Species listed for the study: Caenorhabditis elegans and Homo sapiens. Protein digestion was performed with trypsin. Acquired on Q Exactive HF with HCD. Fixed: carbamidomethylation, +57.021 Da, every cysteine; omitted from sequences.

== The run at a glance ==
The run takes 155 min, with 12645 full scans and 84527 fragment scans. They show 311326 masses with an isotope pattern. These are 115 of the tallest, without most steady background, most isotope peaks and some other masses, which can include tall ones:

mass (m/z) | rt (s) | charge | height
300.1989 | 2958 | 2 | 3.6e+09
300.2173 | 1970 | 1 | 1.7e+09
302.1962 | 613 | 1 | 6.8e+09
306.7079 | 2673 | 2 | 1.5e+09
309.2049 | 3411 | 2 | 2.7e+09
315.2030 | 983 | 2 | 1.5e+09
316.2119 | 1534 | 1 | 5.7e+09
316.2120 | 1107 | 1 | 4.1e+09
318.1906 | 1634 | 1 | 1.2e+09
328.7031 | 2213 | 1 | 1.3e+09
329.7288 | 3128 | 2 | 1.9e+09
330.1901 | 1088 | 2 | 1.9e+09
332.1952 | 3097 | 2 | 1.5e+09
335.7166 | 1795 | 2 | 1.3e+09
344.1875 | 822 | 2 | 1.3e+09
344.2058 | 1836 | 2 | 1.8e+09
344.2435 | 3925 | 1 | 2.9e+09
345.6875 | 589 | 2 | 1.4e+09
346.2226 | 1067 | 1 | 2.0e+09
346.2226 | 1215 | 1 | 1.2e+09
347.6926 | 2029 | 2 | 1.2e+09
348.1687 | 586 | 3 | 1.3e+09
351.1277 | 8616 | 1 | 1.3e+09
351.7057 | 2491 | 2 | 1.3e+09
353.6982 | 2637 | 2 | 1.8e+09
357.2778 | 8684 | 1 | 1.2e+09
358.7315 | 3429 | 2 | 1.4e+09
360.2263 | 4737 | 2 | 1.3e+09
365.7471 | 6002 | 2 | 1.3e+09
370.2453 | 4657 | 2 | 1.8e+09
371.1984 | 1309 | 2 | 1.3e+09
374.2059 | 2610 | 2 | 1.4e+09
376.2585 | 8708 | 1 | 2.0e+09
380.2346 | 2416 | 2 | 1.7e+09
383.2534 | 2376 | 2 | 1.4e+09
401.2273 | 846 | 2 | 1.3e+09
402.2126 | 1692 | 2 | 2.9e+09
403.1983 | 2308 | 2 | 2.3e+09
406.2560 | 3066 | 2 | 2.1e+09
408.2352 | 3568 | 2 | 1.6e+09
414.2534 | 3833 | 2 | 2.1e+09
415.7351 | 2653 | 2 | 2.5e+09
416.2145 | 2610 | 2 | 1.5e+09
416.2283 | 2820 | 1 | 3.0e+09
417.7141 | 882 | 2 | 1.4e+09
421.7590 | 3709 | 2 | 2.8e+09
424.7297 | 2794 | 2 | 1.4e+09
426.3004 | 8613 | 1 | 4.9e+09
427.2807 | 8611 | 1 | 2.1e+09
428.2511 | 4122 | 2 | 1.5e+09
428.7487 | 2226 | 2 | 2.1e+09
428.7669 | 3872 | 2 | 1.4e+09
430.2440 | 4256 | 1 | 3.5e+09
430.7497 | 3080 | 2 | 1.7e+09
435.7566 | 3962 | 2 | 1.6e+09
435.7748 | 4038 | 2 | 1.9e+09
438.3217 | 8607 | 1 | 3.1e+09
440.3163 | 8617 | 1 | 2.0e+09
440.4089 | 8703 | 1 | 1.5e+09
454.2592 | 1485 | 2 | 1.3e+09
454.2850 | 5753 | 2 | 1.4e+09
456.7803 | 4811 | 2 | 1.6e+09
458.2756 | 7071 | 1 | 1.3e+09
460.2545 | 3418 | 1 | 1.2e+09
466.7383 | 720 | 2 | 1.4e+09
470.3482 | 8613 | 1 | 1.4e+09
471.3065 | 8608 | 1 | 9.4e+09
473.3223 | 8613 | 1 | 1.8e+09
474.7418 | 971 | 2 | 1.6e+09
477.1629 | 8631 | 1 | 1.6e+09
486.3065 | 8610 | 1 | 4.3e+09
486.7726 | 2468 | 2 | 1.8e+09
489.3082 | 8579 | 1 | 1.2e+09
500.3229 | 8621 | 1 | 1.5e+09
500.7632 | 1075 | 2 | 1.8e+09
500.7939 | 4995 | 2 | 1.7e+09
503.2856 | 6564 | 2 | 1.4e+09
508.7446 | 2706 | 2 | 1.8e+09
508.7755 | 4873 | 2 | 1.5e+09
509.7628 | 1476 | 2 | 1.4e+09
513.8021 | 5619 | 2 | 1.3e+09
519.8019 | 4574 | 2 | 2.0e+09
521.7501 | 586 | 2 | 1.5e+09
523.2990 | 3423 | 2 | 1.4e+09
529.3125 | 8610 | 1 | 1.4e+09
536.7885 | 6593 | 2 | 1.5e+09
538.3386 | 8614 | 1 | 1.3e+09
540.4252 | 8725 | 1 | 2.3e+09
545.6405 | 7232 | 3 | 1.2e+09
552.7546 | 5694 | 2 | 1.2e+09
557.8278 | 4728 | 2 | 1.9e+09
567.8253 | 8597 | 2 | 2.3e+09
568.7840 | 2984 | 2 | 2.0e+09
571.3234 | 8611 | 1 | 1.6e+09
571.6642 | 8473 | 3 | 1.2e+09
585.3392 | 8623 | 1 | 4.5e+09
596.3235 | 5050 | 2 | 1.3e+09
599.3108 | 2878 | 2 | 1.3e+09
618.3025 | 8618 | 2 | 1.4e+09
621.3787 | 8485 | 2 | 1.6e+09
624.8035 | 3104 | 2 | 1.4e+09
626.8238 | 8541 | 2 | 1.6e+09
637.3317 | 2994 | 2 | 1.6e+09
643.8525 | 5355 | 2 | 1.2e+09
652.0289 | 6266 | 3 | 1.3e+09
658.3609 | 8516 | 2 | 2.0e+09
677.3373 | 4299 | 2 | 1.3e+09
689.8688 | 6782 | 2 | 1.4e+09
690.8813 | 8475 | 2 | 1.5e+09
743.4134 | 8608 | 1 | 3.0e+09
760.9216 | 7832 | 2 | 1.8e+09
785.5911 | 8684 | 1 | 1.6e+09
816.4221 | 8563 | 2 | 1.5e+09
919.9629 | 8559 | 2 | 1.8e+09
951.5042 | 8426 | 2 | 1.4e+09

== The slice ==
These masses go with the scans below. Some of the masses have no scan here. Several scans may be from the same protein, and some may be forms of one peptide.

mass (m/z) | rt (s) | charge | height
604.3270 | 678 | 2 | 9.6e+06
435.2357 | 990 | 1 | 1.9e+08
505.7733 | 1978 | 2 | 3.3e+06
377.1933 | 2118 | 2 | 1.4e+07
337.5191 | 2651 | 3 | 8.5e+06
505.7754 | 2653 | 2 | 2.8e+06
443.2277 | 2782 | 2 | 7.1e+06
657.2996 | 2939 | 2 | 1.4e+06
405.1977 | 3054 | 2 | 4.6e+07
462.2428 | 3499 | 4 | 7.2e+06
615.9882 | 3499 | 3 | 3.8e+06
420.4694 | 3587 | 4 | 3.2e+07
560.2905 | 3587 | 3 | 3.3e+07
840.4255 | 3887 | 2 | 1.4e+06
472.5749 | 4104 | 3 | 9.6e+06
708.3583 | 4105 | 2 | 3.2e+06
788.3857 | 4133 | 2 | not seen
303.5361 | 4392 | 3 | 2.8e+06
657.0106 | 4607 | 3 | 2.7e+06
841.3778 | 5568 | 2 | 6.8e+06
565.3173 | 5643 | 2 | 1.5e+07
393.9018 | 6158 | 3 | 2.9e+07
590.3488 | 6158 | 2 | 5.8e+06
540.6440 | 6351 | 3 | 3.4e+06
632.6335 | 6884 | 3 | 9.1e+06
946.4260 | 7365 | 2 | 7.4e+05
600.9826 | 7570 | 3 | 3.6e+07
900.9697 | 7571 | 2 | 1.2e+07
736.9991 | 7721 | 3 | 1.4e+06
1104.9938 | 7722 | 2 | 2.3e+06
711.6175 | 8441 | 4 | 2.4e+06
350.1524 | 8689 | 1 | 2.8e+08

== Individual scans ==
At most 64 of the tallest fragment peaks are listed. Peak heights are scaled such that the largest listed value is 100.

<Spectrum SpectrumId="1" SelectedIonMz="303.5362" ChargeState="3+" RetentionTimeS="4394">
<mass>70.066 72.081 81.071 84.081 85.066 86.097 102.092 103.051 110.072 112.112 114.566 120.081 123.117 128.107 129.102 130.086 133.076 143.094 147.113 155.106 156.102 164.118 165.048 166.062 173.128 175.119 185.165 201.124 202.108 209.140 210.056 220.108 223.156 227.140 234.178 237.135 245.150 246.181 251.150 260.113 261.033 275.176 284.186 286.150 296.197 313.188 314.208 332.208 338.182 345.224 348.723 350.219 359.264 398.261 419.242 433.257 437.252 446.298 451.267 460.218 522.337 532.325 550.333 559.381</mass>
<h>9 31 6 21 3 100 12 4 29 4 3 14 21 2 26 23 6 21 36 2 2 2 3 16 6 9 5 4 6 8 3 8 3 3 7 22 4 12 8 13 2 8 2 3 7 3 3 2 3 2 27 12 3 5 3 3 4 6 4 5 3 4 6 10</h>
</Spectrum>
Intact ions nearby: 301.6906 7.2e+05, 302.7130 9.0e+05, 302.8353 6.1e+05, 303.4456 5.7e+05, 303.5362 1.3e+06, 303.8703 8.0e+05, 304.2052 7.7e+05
Plausible peptides:
  LVHLSLVK - 99%
Source protein: Nucleolar protein 14 (nol-14, Q9N3Q9)
Identified fragments: imm. V at 72.081, imm. K-NH3 at 84.081, imm. L/I at 86.097, imm. H at 110.072, y1-H2O at 129.102, y1-NH3 at 130.086, y1 at 147.113, int(LS-CO) at 173.128, a2 at 185.165, int(LS) at 201.124, int(VH-CO) at 209.140, int(HL-CO) at 223.156, int(VH) at 237.135, y2 at 246.181, int(HL) at 251.150, int(LSL-H2O) at 296.197, int(LSL) at 314.208, int(HLS) at 338.182, y6^2 at 348.723, b3 at 350.219, y3 at 359.264, y7^2 at 398.261, int(VHLS) at 437.252, y4 at 446.298, int(HLSL) at 451.267, a5 at 522.337, b5-H2O at 532.325, b5 at 550.333, y5 at 559.381

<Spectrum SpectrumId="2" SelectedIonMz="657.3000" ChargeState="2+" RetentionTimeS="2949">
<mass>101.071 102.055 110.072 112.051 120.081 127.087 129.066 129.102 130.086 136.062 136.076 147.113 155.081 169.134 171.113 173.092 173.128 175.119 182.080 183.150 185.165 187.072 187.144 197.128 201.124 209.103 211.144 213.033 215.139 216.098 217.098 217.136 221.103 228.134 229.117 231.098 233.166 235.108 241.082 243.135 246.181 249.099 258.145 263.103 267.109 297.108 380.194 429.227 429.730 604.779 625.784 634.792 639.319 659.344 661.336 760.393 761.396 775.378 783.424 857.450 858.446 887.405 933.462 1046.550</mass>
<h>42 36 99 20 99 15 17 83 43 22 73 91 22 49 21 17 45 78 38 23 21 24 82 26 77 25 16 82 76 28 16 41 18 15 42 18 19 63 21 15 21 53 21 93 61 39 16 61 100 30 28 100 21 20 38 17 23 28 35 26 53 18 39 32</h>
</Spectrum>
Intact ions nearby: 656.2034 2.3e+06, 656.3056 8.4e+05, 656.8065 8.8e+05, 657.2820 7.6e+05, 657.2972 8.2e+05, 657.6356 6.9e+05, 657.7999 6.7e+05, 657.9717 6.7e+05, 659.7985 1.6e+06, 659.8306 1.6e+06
Plausible peptides:
  VEYM[+15.9949]NPACSVK - 99%
Source protein: Bifunctional L-3-cyanoalanine synthase/cysteine synthase (cysl-2, O45679)
Identified fragments: imm. E at 102.055, y1-H2O at 129.102, y1-NH3 at 130.086, imm. Y at 136.076, y1 at 147.113, a2 at 201.124, b2 at 229.117, y2 at 246.181, y6 at 661.336, y7 at 775.378

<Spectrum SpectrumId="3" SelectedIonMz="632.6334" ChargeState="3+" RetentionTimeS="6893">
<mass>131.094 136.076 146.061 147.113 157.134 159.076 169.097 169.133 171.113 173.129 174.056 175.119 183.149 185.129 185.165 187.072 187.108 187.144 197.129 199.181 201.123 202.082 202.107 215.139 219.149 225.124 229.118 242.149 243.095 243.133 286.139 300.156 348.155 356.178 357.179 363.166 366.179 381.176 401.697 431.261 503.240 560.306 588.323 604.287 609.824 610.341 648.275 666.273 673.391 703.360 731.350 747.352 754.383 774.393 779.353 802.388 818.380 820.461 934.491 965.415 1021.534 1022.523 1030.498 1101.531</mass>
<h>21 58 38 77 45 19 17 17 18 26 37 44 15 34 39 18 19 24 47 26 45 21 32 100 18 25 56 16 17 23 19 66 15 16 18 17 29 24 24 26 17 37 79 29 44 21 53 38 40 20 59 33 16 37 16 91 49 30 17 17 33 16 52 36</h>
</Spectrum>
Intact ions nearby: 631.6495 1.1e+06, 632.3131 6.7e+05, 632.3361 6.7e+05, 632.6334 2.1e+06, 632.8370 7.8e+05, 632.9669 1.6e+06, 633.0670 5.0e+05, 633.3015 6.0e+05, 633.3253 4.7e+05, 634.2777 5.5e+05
Plausible peptides: none found

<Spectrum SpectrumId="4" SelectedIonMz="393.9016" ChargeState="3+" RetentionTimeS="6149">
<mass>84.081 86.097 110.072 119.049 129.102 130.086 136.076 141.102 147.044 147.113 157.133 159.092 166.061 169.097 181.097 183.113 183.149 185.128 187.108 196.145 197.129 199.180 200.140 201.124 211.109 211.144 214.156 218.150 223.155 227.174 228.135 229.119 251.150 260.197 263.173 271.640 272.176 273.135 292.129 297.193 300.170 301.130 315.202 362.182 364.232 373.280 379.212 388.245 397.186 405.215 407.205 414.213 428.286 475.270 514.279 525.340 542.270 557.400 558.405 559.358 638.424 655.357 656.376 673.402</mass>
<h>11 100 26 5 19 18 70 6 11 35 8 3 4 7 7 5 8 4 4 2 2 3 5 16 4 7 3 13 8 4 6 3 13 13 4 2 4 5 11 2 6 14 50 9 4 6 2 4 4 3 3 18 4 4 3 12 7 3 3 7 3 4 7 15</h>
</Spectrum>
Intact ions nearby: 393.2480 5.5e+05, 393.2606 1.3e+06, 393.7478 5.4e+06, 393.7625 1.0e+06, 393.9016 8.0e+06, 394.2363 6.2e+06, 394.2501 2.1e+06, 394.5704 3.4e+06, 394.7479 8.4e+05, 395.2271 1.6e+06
Plausible peptides:
  YQIHLPLPAK - 99%
Source protein: 26S proteasome regulatory subunit 7 (rpt-1, Q18787)
Identified fragments: imm. K-NH3 at 84.081, imm. L/I at 86.097, imm. H at 110.072, y1-H2O at 129.102, y1-NH3 at 130.086, imm. Y at 136.076, int(PA-CO) at 141.102, y1 at 147.113, int(PA) at 169.097, int(LP-CO) at 183.149, y2-H2O at 200.140, y2-NH3 at 201.124, int(LP) at 211.144, y2 at 218.150, int(IH-CO) at 223.155, int(IH) at 251.150, y5^2 at 263.173, b4^2 at 271.640, b2 at 292.129, y3-H2O at 297.193, y3 at 315.202, int(IHL) at 364.232, y7^2 at 388.245, b3 at 405.215, y4 at 428.286, a4 at 514.279, y5 at 525.340, b4 at 542.270, y6 at 638.424, b5 at 655.357

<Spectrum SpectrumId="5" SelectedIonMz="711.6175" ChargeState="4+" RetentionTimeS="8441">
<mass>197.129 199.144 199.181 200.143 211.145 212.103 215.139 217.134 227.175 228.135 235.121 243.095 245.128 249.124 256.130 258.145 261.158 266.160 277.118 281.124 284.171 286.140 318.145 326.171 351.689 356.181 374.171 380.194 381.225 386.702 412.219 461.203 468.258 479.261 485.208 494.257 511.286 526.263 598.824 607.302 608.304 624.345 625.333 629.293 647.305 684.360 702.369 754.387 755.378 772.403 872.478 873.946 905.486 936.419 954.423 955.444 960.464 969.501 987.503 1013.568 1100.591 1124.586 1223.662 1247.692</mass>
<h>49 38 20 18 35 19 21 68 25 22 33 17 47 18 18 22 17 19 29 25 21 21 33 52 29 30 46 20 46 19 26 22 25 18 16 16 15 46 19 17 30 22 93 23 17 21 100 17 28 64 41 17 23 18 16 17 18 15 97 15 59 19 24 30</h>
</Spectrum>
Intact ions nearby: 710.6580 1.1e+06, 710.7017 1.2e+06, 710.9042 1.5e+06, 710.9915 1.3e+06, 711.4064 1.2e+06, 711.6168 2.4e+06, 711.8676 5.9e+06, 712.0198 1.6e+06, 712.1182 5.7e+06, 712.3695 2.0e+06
Plausible peptides:
  NPSVQVFPVEPFESSVIN[+0.9840]GLPHSPHK - 90%
Source protein: Bifunctional L-3-cyanoalanine synthase/cysteine synthase (cysl-2, O45679)
Identified fragments: int(PV) at 197.129, int(LP) at 211.145, b2 at 212.103, int(FP-CO) at 217.134, int(VQ) at 228.135, int(PH) at 235.121, int(FP) at 245.128, int(FE-CO) at 249.124, y2-H2O at 266.160, int(FE) at 277.118, b3-H2O at 281.124, y2 at 284.171, int(IN[+0.9840]G) at 286.140, int(PVE) at 326.171, y6^2 at 351.689, int(EPF) at 374.171, b4-H2O at 380.194, y3 at 381.225, int(PSVQ) at 412.219, int(PFES) at 461.203, y4 at 468.258, y9^2 at 494.257, int(PSVQV) at 511.286, b5 at 526.263, b6-NH3 at 608.304, b6 at 625.333, int(PFESSV) at 647.305, y6-H2O at 684.360, y6 at 702.369, b7-H2O at 754.387, b7-NH3 at 755.378, b7 at 772.403, y8 at 872.478, y16^2 at 873.946, y9-H2O at 969.501, y9 at 987.503, y10 at 1100.591

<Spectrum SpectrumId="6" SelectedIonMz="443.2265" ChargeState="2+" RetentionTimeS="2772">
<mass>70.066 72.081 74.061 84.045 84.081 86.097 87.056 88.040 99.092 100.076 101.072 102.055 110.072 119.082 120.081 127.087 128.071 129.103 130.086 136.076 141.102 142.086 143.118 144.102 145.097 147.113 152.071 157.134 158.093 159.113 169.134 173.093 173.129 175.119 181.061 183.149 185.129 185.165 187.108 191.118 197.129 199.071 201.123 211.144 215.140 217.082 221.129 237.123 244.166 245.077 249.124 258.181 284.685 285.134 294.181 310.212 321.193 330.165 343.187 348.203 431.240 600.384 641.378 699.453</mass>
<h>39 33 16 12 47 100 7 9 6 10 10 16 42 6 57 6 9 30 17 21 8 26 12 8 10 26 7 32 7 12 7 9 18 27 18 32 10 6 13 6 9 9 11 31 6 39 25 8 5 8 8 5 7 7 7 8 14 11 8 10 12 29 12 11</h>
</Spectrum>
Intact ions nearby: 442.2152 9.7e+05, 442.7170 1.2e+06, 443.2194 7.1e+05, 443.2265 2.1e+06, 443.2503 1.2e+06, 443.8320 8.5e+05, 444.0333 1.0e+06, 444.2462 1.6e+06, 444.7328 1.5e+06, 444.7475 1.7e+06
Plausible peptides:
  DEPLHFK - 85%
Source protein: Ceramide kinase 1 (cerk-1, Q9TZI1)
Identified fragments: imm. P at 70.066, imm. E-H2O at 84.045, imm. K-NH3 at 84.081, imm. L/I at 86.097, a1 at 88.040, imm. E at 102.055, imm. H at 110.072, imm. F at 120.081, y1-H2O at 129.103, y1-NH3 at 130.086, y1 at 147.113, a2 at 217.082, b2 at 245.077, y2 at 294.181, y5^2 at 321.193, int(PLH) at 348.203, y3 at 431.240, y5 at 641.378

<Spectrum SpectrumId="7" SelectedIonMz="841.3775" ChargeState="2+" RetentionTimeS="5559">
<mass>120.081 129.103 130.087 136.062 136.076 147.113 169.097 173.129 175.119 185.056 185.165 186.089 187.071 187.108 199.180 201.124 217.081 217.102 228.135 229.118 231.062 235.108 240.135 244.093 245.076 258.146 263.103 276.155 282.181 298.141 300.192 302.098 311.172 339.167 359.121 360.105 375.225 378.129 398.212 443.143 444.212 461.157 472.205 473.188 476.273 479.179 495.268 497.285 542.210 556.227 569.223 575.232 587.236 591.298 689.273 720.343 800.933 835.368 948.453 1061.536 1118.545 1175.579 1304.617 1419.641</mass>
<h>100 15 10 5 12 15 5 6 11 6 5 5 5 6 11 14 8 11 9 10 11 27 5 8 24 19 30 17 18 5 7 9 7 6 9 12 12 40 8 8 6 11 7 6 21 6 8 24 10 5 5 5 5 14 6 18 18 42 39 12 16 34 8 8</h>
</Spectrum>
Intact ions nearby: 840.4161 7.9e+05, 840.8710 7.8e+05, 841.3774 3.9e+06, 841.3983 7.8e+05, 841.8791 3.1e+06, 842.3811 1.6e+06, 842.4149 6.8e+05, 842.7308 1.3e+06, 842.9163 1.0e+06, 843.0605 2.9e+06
Plausible peptides:
  FDDEGGLIDEDTVEK - 99%
Source protein: Nucleolar protein 14 (nol-14, Q9N3Q9)
Identified fragments: imm. F at 120.081, y1-H2O at 129.103, y1-NH3 at 130.087, y1 at 147.113, int(TV-CO) at 173.129, int(EG) at 187.071, int(TV) at 201.124, int(DT) at 217.081, int(GGL) at 228.135, int(ID) at 229.118, int(DD) at 231.062, a2 at 235.108, int(EGG) at 244.093, int(DE) at 245.076, y2-H2O at 258.146, b2 at 263.103, y2 at 276.155, int(DEG) at 302.098, int(DEGG) at 359.121, int(DDE) at 360.105, y3 at 375.225, b3 at 378.129, int(IDED) at 473.188, y4 at 476.273, y5 at 591.298, y6 at 720.343, y7 at 835.368, y8 at 948.453, y9 at 1061.536, y11 at 1175.579, y12 at 1304.617, y13 at 1419.641

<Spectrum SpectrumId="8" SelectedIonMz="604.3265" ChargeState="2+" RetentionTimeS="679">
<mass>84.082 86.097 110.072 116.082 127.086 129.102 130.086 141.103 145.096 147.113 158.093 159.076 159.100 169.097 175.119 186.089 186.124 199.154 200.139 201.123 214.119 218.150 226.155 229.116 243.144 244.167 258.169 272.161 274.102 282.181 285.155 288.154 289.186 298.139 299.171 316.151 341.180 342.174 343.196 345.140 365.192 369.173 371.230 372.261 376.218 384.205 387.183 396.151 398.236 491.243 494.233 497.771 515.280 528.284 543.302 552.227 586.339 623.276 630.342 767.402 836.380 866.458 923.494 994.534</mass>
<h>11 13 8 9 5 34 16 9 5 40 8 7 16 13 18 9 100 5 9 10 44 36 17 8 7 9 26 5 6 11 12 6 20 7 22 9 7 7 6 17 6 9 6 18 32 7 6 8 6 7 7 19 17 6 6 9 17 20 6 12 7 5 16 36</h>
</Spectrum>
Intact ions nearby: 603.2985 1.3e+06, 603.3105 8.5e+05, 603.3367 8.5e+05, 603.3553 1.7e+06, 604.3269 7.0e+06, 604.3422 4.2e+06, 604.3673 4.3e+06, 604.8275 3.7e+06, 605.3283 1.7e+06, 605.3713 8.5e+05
Plausible peptides:
  NVAGVHEEPKK - 99%
Source protein: HIG1 domain-containing protein (CELE_M05D6.5, Q21524)
Identified fragments: imm. K-NH3 at 84.082, imm. H at 110.072, y1-H2O at 129.102, y1-NH3 at 130.086, y1 at 147.113, a2 at 186.124, b2 at 214.119, b3 at 285.155, b4 at 342.174, int(AGVH) at 365.192, y3 at 372.261, y6^2 at 384.205, int(HEE) at 396.151, y9^2 at 497.771, y5 at 630.342, y6 at 767.402, b8 at 836.380, y7 at 866.458, y8 at 923.494, y9 at 994.534

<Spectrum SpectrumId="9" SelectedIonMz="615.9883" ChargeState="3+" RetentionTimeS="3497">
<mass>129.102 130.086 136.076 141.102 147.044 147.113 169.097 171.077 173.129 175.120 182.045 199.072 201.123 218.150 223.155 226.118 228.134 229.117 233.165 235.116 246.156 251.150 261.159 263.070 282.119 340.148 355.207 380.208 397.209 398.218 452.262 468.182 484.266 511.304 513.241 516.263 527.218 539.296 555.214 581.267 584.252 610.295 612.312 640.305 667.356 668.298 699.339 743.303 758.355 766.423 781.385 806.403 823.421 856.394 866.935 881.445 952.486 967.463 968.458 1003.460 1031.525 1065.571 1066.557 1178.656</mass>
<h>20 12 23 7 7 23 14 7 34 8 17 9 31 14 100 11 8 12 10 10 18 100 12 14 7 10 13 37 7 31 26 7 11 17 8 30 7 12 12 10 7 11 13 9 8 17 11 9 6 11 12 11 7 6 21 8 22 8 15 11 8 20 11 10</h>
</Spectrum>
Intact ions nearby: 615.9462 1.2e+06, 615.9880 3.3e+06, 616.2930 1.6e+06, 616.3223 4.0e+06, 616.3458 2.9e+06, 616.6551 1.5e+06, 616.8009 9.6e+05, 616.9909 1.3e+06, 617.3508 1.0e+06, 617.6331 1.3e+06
Plausible peptides:
  ISGESGHLIADVQSPHAK - 99%
Source protein: Ceramide kinase 1 (cerk-1, Q9TZI1)
Identified fragments: y1-H2O at 129.102, y1-NH3 at 130.086, y1 at 147.113, a2 at 173.129, b2 at 201.123, y2 at 218.150, int(SGH) at 282.119, y3 at 355.207, y4 at 452.262, y5 at 539.296, a7 at 640.305, y6 at 667.356, b7 at 668.298, y7 at 766.423, b8 at 781.385, y16^2 at 823.421, y17^2 at 866.935, y8 at 881.445, y9 at 952.486, y10 at 1065.571, y11 at 1178.656

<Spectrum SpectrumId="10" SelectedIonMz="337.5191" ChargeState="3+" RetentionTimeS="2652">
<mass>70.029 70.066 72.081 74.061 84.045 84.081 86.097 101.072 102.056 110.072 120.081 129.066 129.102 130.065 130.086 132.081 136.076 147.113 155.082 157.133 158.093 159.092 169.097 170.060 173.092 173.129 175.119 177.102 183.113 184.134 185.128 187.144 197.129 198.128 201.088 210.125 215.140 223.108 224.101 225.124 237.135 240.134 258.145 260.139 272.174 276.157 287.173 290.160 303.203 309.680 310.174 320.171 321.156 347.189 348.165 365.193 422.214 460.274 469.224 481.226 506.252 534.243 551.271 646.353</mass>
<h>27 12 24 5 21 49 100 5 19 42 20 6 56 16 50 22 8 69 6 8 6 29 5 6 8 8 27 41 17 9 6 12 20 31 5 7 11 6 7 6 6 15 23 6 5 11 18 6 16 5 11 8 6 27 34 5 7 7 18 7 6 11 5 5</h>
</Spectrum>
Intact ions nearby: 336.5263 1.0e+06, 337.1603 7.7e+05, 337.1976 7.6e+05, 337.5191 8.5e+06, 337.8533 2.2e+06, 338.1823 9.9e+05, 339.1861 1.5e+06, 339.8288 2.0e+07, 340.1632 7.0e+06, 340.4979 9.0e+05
Plausible peptides:
  QVHWLAEK - 99%
Source protein: Phosphoethanolamine N-methyltransferase 1 (pmt-1, Q23552)
Identified fragments: imm. V at 72.081, y1^2 at 74.061, imm. E-H2O at 84.045, imm. K-NH3 at 84.081, imm. L/I at 86.097, a1 at 101.072, imm. E at 102.056, imm. H at 110.072, y1-H2O at 129.102, y2-NH3^2 at 130.065, y1-NH3 at 130.086, y1 at 147.113, int(LA-CO) at 157.133, imm. W at 159.092, int(AE-CO) at 173.092, int(LA) at 185.128, int(AE) at 201.088, b2-H2O at 210.125, int(VH) at 237.135, y2-H2O at 258.145, y2 at 276.157, y3 at 347.189, b3-NH3 at 348.165, b3 at 365.193, y4 at 460.274, b4-NH3 at 534.243, b4 at 551.271, y5 at 646.353

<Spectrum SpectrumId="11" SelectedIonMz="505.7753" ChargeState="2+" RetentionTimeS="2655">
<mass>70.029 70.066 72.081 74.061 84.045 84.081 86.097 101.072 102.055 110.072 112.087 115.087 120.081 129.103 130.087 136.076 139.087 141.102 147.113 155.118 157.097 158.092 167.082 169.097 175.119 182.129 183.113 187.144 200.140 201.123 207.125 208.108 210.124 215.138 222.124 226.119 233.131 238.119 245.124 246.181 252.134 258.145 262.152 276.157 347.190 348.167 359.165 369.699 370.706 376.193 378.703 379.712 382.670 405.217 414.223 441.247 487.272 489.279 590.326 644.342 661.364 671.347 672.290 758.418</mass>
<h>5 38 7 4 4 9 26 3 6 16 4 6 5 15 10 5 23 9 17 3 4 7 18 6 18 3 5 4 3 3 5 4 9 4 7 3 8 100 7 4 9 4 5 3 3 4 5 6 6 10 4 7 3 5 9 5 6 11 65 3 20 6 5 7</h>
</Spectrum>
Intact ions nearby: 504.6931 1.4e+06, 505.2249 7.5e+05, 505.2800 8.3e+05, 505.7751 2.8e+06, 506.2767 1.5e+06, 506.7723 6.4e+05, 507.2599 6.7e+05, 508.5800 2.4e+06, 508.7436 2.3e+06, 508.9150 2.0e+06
Same neutral mass as scan 10, at another charge and at about the same time. Recurring here: that scan's y1, y2 and y3.
Plausible peptides:
  QVHWLAEK - 90%
Source protein: Phosphoethanolamine N-methyltransferase 1 (pmt-1, Q23552)
Identified fragments: imm. V at 72.081, imm. E-H2O at 84.045, imm. K-NH3 at 84.081, imm. L/I at 86.097, a1 at 101.072, imm. E at 102.055, imm. H at 110.072, y1-H2O at 129.103, y1-NH3 at 130.087, y1 at 147.113, a2 at 200.140, b2-H2O at 210.124, y2-H2O at 258.145, y2 at 276.157, y3 at 347.190, b3-NH3 at 348.167

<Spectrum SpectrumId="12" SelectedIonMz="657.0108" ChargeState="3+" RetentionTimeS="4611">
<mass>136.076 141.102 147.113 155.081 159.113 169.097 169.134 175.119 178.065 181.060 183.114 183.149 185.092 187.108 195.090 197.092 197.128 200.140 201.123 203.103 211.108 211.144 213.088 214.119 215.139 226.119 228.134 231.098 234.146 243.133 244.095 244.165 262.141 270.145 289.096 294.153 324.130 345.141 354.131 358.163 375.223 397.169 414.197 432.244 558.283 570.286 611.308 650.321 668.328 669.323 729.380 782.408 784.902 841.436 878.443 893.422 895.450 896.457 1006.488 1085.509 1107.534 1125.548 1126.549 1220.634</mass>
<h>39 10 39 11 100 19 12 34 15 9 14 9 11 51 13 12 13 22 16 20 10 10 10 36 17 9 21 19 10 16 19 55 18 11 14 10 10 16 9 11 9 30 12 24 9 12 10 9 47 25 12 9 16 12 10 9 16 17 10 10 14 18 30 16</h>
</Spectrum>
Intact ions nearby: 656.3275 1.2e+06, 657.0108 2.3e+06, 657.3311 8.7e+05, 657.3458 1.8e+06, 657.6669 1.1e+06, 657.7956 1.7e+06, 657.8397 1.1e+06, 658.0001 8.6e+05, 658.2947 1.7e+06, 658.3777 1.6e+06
Plausible peptides: no peptide assigned

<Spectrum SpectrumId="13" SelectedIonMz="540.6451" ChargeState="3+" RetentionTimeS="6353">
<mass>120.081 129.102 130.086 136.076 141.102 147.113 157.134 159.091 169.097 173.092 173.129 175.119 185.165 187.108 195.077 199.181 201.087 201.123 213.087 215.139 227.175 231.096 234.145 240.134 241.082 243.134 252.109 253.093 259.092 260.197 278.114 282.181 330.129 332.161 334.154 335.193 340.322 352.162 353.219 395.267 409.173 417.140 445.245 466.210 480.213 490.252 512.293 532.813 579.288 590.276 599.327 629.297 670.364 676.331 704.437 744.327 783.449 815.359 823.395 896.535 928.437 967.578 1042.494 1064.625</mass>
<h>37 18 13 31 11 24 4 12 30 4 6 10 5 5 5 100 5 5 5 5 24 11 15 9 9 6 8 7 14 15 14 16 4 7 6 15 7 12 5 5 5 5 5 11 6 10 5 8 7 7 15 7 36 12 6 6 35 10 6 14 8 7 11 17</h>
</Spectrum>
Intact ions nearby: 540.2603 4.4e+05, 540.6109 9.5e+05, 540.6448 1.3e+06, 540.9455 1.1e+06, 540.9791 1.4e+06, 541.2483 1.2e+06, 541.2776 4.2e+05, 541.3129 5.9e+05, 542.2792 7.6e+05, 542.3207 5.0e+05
Plausible peptides:
  IIEEAPAIIASSHIR - 99%
Source protein: Acetyl-CoA carboxylase (pod-2, H2L0M0)
Identified fragments: y1 at 175.119, a2 at 199.181, b2 at 227.175, int(APA) at 240.134, int(PAI) at 282.181, int(EEA) at 330.129, int(APAI) at 353.219, int(PAII) at 395.267, y4 at 512.293, y10^2 at 532.813, y5 at 599.327, y6 at 670.364, y7 at 783.449, y8 at 896.535, y9 at 967.578, y10 at 1064.625

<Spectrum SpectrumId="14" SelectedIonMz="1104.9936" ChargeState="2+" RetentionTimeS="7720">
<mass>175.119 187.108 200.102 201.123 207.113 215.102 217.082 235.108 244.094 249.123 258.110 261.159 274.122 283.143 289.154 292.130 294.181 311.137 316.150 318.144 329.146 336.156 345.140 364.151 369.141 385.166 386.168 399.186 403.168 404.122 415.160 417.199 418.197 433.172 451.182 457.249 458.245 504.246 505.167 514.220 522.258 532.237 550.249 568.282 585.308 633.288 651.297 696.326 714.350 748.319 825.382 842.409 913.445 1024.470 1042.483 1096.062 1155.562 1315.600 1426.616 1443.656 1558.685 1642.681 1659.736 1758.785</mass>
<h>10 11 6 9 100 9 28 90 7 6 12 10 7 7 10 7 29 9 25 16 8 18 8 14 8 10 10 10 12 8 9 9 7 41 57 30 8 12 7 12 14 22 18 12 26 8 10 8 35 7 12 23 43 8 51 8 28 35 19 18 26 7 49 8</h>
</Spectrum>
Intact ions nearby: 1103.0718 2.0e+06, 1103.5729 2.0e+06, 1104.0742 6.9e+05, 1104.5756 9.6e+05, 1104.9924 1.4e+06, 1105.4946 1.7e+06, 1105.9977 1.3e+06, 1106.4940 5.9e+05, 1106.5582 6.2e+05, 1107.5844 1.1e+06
Plausible peptides:
  SFTDVTDQCIEAQEQYFK - 99%
Source protein: Phosphoethanolamine N-methyltransferase 1 (pmt-1, Q23552)
Identified fragments: int(DV-CO) at 187.108, int(AQ) at 200.102, int(VT) at 201.123, a2 at 207.113, int(DV) at 215.102, int(TD) at 217.082, b2 at 235.108, int(DQ) at 244.094, int(FT) at 249.123, int(QE) at 258.110, int(CI) at 274.122, int(YF-CO) at 283.143, int(QY) at 292.130, y2 at 294.181, int(YF) at 311.137, int(TDV) at 316.150, b3-H2O at 318.144, int(EAQ) at 329.146, b3 at 336.156, int(TDQ) at 345.140, int(FTD) at 364.151, int(QEQ) at 386.168, int(CIE) at 403.168, int(DQC) at 404.122, int(TDVT) at 417.199, b4-H2O at 433.172, b4 at 451.182, y3 at 457.249, a5 at 522.258, b5-H2O at 532.237, b5 at 550.249, y4-NH3 at 568.282, y4 at 585.308, b6-H2O at 633.288, b6 at 651.297, y5-H2O at 696.326, y5 at 714.350, b7-H2O at 748.319, y6-NH3 at 825.382, y6 at 842.409, y7 at 913.445, y8-H2O at 1024.470, y8 at 1042.483, y9 at 1155.562, y10 at 1315.600, y11-NH3 at 1426.616, y11 at 1443.656, y12 at 1558.685, y13 at 1659.736, y14 at 1758.785

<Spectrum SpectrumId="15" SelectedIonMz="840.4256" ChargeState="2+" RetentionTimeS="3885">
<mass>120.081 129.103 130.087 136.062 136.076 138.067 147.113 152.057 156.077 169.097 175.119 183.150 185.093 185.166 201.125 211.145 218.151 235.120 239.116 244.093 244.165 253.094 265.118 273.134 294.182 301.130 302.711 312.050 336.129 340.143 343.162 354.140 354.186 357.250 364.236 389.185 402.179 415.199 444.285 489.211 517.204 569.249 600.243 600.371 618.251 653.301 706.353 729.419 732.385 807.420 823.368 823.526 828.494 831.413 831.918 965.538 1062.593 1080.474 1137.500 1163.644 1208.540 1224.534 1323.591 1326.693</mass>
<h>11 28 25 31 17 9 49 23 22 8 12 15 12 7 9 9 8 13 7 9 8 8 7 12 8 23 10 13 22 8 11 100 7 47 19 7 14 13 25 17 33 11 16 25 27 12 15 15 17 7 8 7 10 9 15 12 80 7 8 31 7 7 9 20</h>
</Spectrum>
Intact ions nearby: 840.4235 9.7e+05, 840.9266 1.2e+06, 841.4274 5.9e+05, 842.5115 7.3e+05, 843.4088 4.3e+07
Plausible peptides:
  TN[+0.9840]HYTPHVEGVSPLK - 98%
Source protein: Putative H/ACA ribonucleoprotein complex subunit 4 (dkc-1, O17919)
Identified fragments: y1-H2O at 129.103, y1-NH3 at 130.087, imm. Y at 136.076, y1 at 147.113, int(PL-CO) at 183.150, int(SP) at 185.093, int(PL) at 211.145, int(PH) at 235.120, int(N[+0.9840]H) at 253.094, int(YT) at 265.118, int(HY-CO) at 273.134, int(HY) at 301.130, b3-H2O at 336.129, b3 at 354.140, y3 at 357.250, int(HYT) at 402.179, y4 at 444.285, a4 at 489.211, b4 at 517.204, b10^2 at 569.249, b5-H2O at 600.243, y6 at 600.371, b5 at 618.251, b12-H2O^2 at 653.301, y7 at 729.419, y13^2 at 732.385, y8 at 828.494, parent-H2O^2 at 831.413, parent-NH3^2 at 831.918, y9 at 965.538, y10 at 1062.593, b9 at 1080.474, b10 at 1137.500, y11 at 1163.644, b12 at 1323.591, y12 at 1326.693

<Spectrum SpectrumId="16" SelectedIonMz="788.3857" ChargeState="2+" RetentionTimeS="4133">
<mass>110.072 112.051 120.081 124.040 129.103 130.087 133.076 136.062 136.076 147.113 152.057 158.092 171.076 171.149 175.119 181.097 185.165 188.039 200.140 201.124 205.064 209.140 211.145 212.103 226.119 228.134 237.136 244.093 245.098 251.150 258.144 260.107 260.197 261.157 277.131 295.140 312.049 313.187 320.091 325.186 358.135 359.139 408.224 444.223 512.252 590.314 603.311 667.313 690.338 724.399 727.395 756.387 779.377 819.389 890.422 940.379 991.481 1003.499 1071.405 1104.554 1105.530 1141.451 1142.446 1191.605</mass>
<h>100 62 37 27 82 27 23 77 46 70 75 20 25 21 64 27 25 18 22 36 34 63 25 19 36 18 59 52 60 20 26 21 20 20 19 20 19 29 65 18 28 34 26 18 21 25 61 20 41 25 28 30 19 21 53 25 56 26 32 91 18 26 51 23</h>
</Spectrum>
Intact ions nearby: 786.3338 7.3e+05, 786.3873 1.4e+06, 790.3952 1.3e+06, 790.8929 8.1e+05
Plausible peptides:
  M[+15.9949]PNITLAESPSGTNK - 90%
Source protein: Acetyl-CoA carboxylase (pod-2, H2L0M0)
Identified fragments: y1-H2O at 129.103, y1-NH3 at 130.087, y1 at 147.113, b2-CH4SO at 181.097, b2 at 245.098, y2 at 261.157, b3-CH4SO at 295.140, int(PNI) at 325.186, b3 at 359.139, b4-CH4SO at 408.224, y6 at 603.311, y7 at 690.338, parent-CH4SO^2 at 756.387, parent-H2O^2 at 779.377, y8 at 819.389, y9 at 890.422, y10 at 1003.499, y11 at 1104.554

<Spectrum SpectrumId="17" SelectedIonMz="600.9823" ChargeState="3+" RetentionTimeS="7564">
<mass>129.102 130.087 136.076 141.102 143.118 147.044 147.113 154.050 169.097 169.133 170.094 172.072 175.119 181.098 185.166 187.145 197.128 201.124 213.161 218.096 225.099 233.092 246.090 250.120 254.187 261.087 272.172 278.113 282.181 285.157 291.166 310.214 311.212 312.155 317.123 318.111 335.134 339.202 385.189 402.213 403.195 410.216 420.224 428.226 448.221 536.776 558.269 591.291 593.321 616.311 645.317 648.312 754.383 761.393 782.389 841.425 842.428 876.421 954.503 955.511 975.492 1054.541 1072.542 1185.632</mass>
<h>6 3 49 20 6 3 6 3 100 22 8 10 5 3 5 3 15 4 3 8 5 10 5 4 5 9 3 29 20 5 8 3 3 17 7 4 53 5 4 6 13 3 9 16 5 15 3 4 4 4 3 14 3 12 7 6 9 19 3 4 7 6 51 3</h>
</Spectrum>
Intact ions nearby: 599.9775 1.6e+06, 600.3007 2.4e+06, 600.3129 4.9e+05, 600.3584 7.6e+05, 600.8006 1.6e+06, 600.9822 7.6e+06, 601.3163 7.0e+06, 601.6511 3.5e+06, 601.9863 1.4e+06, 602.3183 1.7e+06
Plausible peptides:
  YNGIPAIPVDIGYHSGK - 99%
Source protein: HIG1 domain-containing protein (CELE_M05D6.5, Q21524)
Identified fragments: y1-H2O at 129.102, y1-NH3 at 130.087, imm. Y at 136.076, int(PA-CO) at 141.102, y1 at 147.113, int(PA) at 169.097, int(PV-CO) at 169.133, int(NG) at 172.072, int(PV) at 197.128, int(HS) at 225.099, a2 at 250.120, b2-NH3 at 261.087, b2 at 278.113, int(IPA) at 282.181, int(NGI) at 285.157, y3 at 291.166, int(IPV) at 310.214, int(PVD) at 312.155, b3-H2O at 317.123, b3-NH3 at 318.111, b3 at 335.134, int(GIPA) at 339.202, y4-H2O at 410.216, a4 at 420.224, y4 at 428.226, b4 at 448.221, y10^2 at 536.776, y5 at 591.291, y11^2 at 593.321, b6 at 616.311, y6 at 648.312, y7 at 761.393, y8 at 876.421, y9 at 975.492, y10-H2O at 1054.541, y10 at 1072.542, y11 at 1185.632

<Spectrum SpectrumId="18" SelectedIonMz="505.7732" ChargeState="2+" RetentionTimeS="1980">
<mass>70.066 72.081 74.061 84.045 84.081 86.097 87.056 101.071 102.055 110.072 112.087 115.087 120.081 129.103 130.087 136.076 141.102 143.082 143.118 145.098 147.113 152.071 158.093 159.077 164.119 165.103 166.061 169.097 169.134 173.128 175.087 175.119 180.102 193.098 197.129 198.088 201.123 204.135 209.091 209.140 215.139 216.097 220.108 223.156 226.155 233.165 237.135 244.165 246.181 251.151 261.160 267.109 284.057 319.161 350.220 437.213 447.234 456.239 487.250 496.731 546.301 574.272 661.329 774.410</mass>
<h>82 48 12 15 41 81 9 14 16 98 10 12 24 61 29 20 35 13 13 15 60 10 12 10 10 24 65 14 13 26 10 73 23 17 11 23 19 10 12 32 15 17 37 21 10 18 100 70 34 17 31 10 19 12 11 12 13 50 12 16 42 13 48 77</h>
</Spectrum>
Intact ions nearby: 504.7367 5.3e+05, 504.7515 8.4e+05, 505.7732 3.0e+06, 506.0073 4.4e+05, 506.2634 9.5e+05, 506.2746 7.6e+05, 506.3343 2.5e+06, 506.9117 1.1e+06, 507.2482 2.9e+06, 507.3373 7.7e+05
Plausible peptides:
  VHLDVSNAR - 99%
Source protein: VWFA domain-containing protein (CELE_T14B4.3, Q22482)
Identified fragments: imm. V at 72.081, imm. L/I at 86.097, imm. N at 87.056, imm. H at 110.072, imm. R-NH3 at 112.087, y1-NH3 at 158.093, y1 at 175.119, a2 at 209.140, b2 at 237.135, b3 at 350.220, y4 at 447.234, y8^2 at 456.239, y5 at 546.301, y6 at 661.329, y7 at 774.410

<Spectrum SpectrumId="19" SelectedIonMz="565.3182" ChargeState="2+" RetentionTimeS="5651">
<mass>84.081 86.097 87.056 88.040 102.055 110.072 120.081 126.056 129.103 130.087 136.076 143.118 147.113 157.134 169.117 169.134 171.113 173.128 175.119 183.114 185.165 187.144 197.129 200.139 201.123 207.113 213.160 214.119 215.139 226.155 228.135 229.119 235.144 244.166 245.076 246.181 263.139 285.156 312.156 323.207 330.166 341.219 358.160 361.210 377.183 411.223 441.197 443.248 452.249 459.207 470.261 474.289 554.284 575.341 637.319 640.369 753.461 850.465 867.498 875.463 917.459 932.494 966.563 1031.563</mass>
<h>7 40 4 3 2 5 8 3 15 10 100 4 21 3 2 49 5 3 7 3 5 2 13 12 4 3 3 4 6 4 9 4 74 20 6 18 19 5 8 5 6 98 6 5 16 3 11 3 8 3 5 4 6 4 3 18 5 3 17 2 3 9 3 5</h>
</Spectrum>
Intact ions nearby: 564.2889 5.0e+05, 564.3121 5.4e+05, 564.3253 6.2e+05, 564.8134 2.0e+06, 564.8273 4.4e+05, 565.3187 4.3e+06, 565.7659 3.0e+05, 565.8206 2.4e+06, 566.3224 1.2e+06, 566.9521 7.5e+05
Plausible peptides:
  YVNLGIEPPK - 99%
Source protein: 26S proteasome regulatory subunit 7 (rpt-1, Q18787)
Identified fragments: imm. K-NH3 at 84.081, imm. L/I at 86.097, imm. N at 87.056, imm. E at 102.055, y1-H2O at 129.103, y1-NH3 at 130.087, imm. Y at 136.076, int(LG-CO) at 143.118, y1 at 147.113, int(LG) at 171.113, int(NL-CO) at 200.139, int(VN) at 214.119, y2-H2O at 226.155, int(NL) at 228.135, a2 at 235.144, y2 at 244.166, b2 at 263.139, int(NLG) at 285.156, y3-H2O at 323.207, y3 at 341.219, b3 at 377.183, y4-H2O at 452.249, y4 at 470.261, y6 at 640.369, y8-NH3 at 850.465, y8 at 867.498, y9 at 966.563

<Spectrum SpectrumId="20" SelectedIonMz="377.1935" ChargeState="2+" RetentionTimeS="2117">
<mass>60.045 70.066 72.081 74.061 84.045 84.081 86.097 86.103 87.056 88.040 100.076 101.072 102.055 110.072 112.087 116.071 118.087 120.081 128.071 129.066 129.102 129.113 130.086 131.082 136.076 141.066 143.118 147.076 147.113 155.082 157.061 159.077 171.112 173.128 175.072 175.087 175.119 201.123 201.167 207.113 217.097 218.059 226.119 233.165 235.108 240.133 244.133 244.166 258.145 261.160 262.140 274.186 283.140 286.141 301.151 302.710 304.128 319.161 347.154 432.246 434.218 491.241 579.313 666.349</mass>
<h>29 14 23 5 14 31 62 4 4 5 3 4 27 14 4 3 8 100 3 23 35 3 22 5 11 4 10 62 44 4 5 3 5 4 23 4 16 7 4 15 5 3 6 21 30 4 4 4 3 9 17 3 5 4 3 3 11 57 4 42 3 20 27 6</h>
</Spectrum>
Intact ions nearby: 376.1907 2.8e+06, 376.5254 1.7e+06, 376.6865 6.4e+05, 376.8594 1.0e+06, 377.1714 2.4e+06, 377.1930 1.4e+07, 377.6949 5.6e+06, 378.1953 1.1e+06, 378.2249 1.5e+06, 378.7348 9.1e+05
Plausible peptides:
  SSFLGDK - 99%
Source protein: HIG1 domain-containing protein (CELE_M05D6.5, Q21524)
Identified fragments: a1 at 60.045, imm. K-NH3 at 84.081, imm. L/I at 86.097, imm. D at 88.040, imm. F at 120.081, y1-H2O at 129.102, y1-NH3 at 130.086, int(LG-CO) at 143.118, a2 at 147.076, y1 at 147.113, b2-H2O at 157.061, int(LG) at 171.112, b2 at 175.072, int(SF-CO) at 207.113, int(SF-H2O) at 217.097, int(FL-CO) at 233.165, int(SF) at 235.108, y2-H2O at 244.133, int(FL) at 261.160, y2 at 262.140, int(LGD) at 286.141, y3-H2O at 301.151, b3-H2O at 304.128, y3 at 319.161, y4 at 432.246, y5 at 579.313, y6 at 666.349

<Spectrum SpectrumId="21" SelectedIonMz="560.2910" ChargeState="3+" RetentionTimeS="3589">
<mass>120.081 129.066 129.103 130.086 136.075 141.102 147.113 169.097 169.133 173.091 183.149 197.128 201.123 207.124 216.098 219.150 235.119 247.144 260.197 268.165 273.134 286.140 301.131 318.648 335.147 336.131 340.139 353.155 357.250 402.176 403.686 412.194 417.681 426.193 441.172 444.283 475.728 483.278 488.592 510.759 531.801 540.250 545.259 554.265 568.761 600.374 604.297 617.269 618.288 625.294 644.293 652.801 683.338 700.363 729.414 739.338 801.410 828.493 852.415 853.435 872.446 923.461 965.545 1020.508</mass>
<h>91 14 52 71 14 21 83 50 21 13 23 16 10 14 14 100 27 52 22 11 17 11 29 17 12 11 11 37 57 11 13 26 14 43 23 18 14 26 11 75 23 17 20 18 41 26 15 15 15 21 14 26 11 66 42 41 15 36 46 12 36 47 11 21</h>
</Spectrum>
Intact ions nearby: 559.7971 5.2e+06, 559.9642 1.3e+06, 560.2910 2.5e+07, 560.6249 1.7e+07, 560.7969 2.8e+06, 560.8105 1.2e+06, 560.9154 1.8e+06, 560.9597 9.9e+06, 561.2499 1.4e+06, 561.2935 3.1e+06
Against scan 15, the neutral mass is about 0.99 Da lighter. Shared peaks include scan 15's y1, y3, y4, y6, y7, y8 and y9. Shifted by that mass, divided by the ion's charge: that scan's b3 to 353.155, b5 to 617.269, b10^2 to 568.761.
Plausible peptides:
  TNHYTPHVEGVSPLK - 99%
Source protein: Putative H/ACA ribonucleoprotein complex subunit 4 (dkc-1, O17919)
Identified fragments: y1-H2O at 129.103, y1-NH3 at 130.086, imm. Y at 136.075, y1 at 147.113, b2 at 216.098, y2 at 260.197, int(VEG) at 286.140, b3-H2O at 335.147, b3-NH3 at 336.131, b3 at 353.155, y3 at 357.250, int(HYT) at 402.176, b7-NH3^2 at 417.681, b7^2 at 426.193, y4 at 444.283, b8^2 at 475.728, y9^2 at 483.278, y13^3 at 488.592, y10^2 at 531.801, b9^2 at 540.250, b10^2 at 568.761, y6 at 600.374, b5 at 617.269, b11^2 at 618.288, b12-H2O^2 at 652.801, y7 at 729.414, y8 at 828.493, y9 at 965.545

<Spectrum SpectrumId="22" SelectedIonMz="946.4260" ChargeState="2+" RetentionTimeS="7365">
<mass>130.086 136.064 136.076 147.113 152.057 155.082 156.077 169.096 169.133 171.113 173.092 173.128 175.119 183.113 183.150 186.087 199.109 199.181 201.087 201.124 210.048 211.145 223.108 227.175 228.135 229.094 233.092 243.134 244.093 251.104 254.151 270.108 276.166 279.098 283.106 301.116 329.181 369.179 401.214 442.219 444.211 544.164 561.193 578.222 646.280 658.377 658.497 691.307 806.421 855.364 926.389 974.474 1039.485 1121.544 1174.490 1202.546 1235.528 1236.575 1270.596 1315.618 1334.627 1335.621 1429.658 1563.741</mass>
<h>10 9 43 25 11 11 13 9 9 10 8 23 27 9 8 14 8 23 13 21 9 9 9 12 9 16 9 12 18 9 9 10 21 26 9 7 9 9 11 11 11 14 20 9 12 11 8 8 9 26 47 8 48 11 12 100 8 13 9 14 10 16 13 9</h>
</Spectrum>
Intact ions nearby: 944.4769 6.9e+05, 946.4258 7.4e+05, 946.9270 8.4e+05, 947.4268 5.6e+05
Plausible peptides: none found

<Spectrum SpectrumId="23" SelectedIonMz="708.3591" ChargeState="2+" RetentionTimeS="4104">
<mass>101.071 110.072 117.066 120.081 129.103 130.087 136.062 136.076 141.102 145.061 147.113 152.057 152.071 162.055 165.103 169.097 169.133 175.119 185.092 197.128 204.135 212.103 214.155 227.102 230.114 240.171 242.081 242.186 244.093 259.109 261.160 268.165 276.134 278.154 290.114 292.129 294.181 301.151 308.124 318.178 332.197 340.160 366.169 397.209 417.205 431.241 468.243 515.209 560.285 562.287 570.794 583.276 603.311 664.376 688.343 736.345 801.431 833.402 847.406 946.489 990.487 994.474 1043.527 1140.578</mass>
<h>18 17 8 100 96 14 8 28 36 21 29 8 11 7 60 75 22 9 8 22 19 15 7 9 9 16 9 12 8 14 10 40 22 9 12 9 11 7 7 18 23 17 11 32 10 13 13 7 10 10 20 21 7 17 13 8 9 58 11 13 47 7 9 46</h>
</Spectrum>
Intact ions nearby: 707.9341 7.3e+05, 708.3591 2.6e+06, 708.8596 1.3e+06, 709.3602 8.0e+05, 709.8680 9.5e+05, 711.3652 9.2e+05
Plausible peptides:
  FQPNQIQEHFK - 99%
Source protein: VWFA domain-containing protein (CELE_T14B4.3, Q22482)
Identified fragments: imm. Q at 101.071, imm. H at 110.072, imm. F at 120.081, y1-H2O at 129.103, y1-NH3 at 130.087, y1 at 147.113, b2-NH3 at 259.109, b2 at 276.134, y2 at 294.181, int(QPN) at 340.160, y3 at 431.241, y4 at 560.285, y9-NH3^2 at 562.287, y9^2 at 570.794, y5 at 688.343, y6 at 801.431, y8 at 1043.527, y9 at 1140.578

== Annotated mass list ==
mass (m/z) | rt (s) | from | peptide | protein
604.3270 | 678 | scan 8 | NVAGVHEEPKK | HIG1 domain-containing protein (Q21524)
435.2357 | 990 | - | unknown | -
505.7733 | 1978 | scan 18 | VHLDVSNAR | VWFA domain-containing protein (Q22482)
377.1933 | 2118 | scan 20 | SSFLGDK | HIG1 domain-containing protein (Q21524)
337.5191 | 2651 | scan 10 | QVHWLAEK | pmt-1
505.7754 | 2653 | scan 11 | QVHWLAEK | pmt-1
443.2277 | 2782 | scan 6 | DEPLHFK | cerk-1
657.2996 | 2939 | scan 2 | VEYM[+15.9949]NPACSVK | cysl-2
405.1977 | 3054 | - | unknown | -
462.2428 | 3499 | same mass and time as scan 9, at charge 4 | ISGESGHLIADVQSPHAK | cerk-1
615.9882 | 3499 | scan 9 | ISGESGHLIADVQSPHAK | cerk-1
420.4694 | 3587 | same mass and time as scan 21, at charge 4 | TNHYTPHVEGVSPLK | dkc-1
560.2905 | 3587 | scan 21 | TNHYTPHVEGVSPLK | dkc-1
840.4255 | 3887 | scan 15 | TN[+0.9840]HYTPHVEGVSPLK | dkc-1
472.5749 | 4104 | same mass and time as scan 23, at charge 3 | FQPNQIQEHFK | VWFA domain-containing protein (Q22482)
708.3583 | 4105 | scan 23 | FQPNQIQEHFK | VWFA domain-containing protein (Q22482)
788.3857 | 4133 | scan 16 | M[+15.9949]PNITLAESPSGTNK | pod-2
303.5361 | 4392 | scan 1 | LVHLSLVK | nol-14
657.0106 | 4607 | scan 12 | unknown | -
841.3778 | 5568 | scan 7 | FDDEGGLIDEDTVEK | nol-14
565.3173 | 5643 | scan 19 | YVNLGIEPPK | rpt-1
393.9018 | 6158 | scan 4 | YQIHLPLPAK | rpt-1
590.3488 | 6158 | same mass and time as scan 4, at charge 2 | YQIHLPLPAK | rpt-1
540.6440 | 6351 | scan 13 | IIEEAPAIIASSHIR | pod-2
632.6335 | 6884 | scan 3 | unknown | -
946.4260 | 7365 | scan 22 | unknown | -
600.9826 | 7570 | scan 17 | YNGIPAIPVDIGYHSGK | HIG1 domain-containing protein (Q21524)
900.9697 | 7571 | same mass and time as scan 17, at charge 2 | YNGIPAIPVDIGYHSGK | HIG1 domain-containing protein (Q21524)
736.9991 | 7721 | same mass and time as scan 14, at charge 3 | SFTDVTDQCIEAQEQYFK | pmt-1
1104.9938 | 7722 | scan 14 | SFTDVTDQCIEAQEQYFK | pmt-1
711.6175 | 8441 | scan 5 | NPSVQVFPVEPFESSVIN[+0.9840]GLPHSPHK | cysl-2
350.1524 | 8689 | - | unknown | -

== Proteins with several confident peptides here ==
- Scans 1 and 7: 2 peptides of Nucleolar protein 14 (nol-14, Q9N3Q9). These scans cover residues 317-331 and 718-725 of its 829 residues.
- Scans 2 and 5: 2 peptides of Bifunctional L-3-cyanoalanine synthase/cysteine synthase (cysl-2, O45679). These scans cover residues 37-47 and 198-223 of its 337 residues.
- Scans 4 and 19: 2 peptides of 26S proteasome regulatory subunit 7 (rpt-1, Q18787). These scans cover residues 149-158 and 203-212 of its 435 residues.
- Scans 6 and 9: 2 peptides of Ceramide kinase 1 (cerk-1, Q9TZI1). These scans cover residues 40-57 and 509-515 of its 549 residues.
- Scans 8, 17 and 20: 3 peptides of HIG1 domain-containing protein (CELE_M05D6.5, Q21524). These scans cover residues 10-20, 45-61 and 98-104 of its 143 residues.
- Scans 10, 11 and 14: 2 peptides of Phosphoethanolamine N-methyltransferase 1 (pmt-1, Q23552). These scans cover residues 239-246 and 436-453 of its 475 residues.
- Scans 13 and 16: 2 peptides of Acetyl-CoA carboxylase (pod-2, H2L0M0). These scans cover residues 212-226 and 430-444 of its 2165 residues.
- Scans 18 and 23: 2 peptides of VWFA domain-containing protein (CELE_T14B4.3, Q22482). These scans cover residues 97-107 and 174-182 of its 296 residues.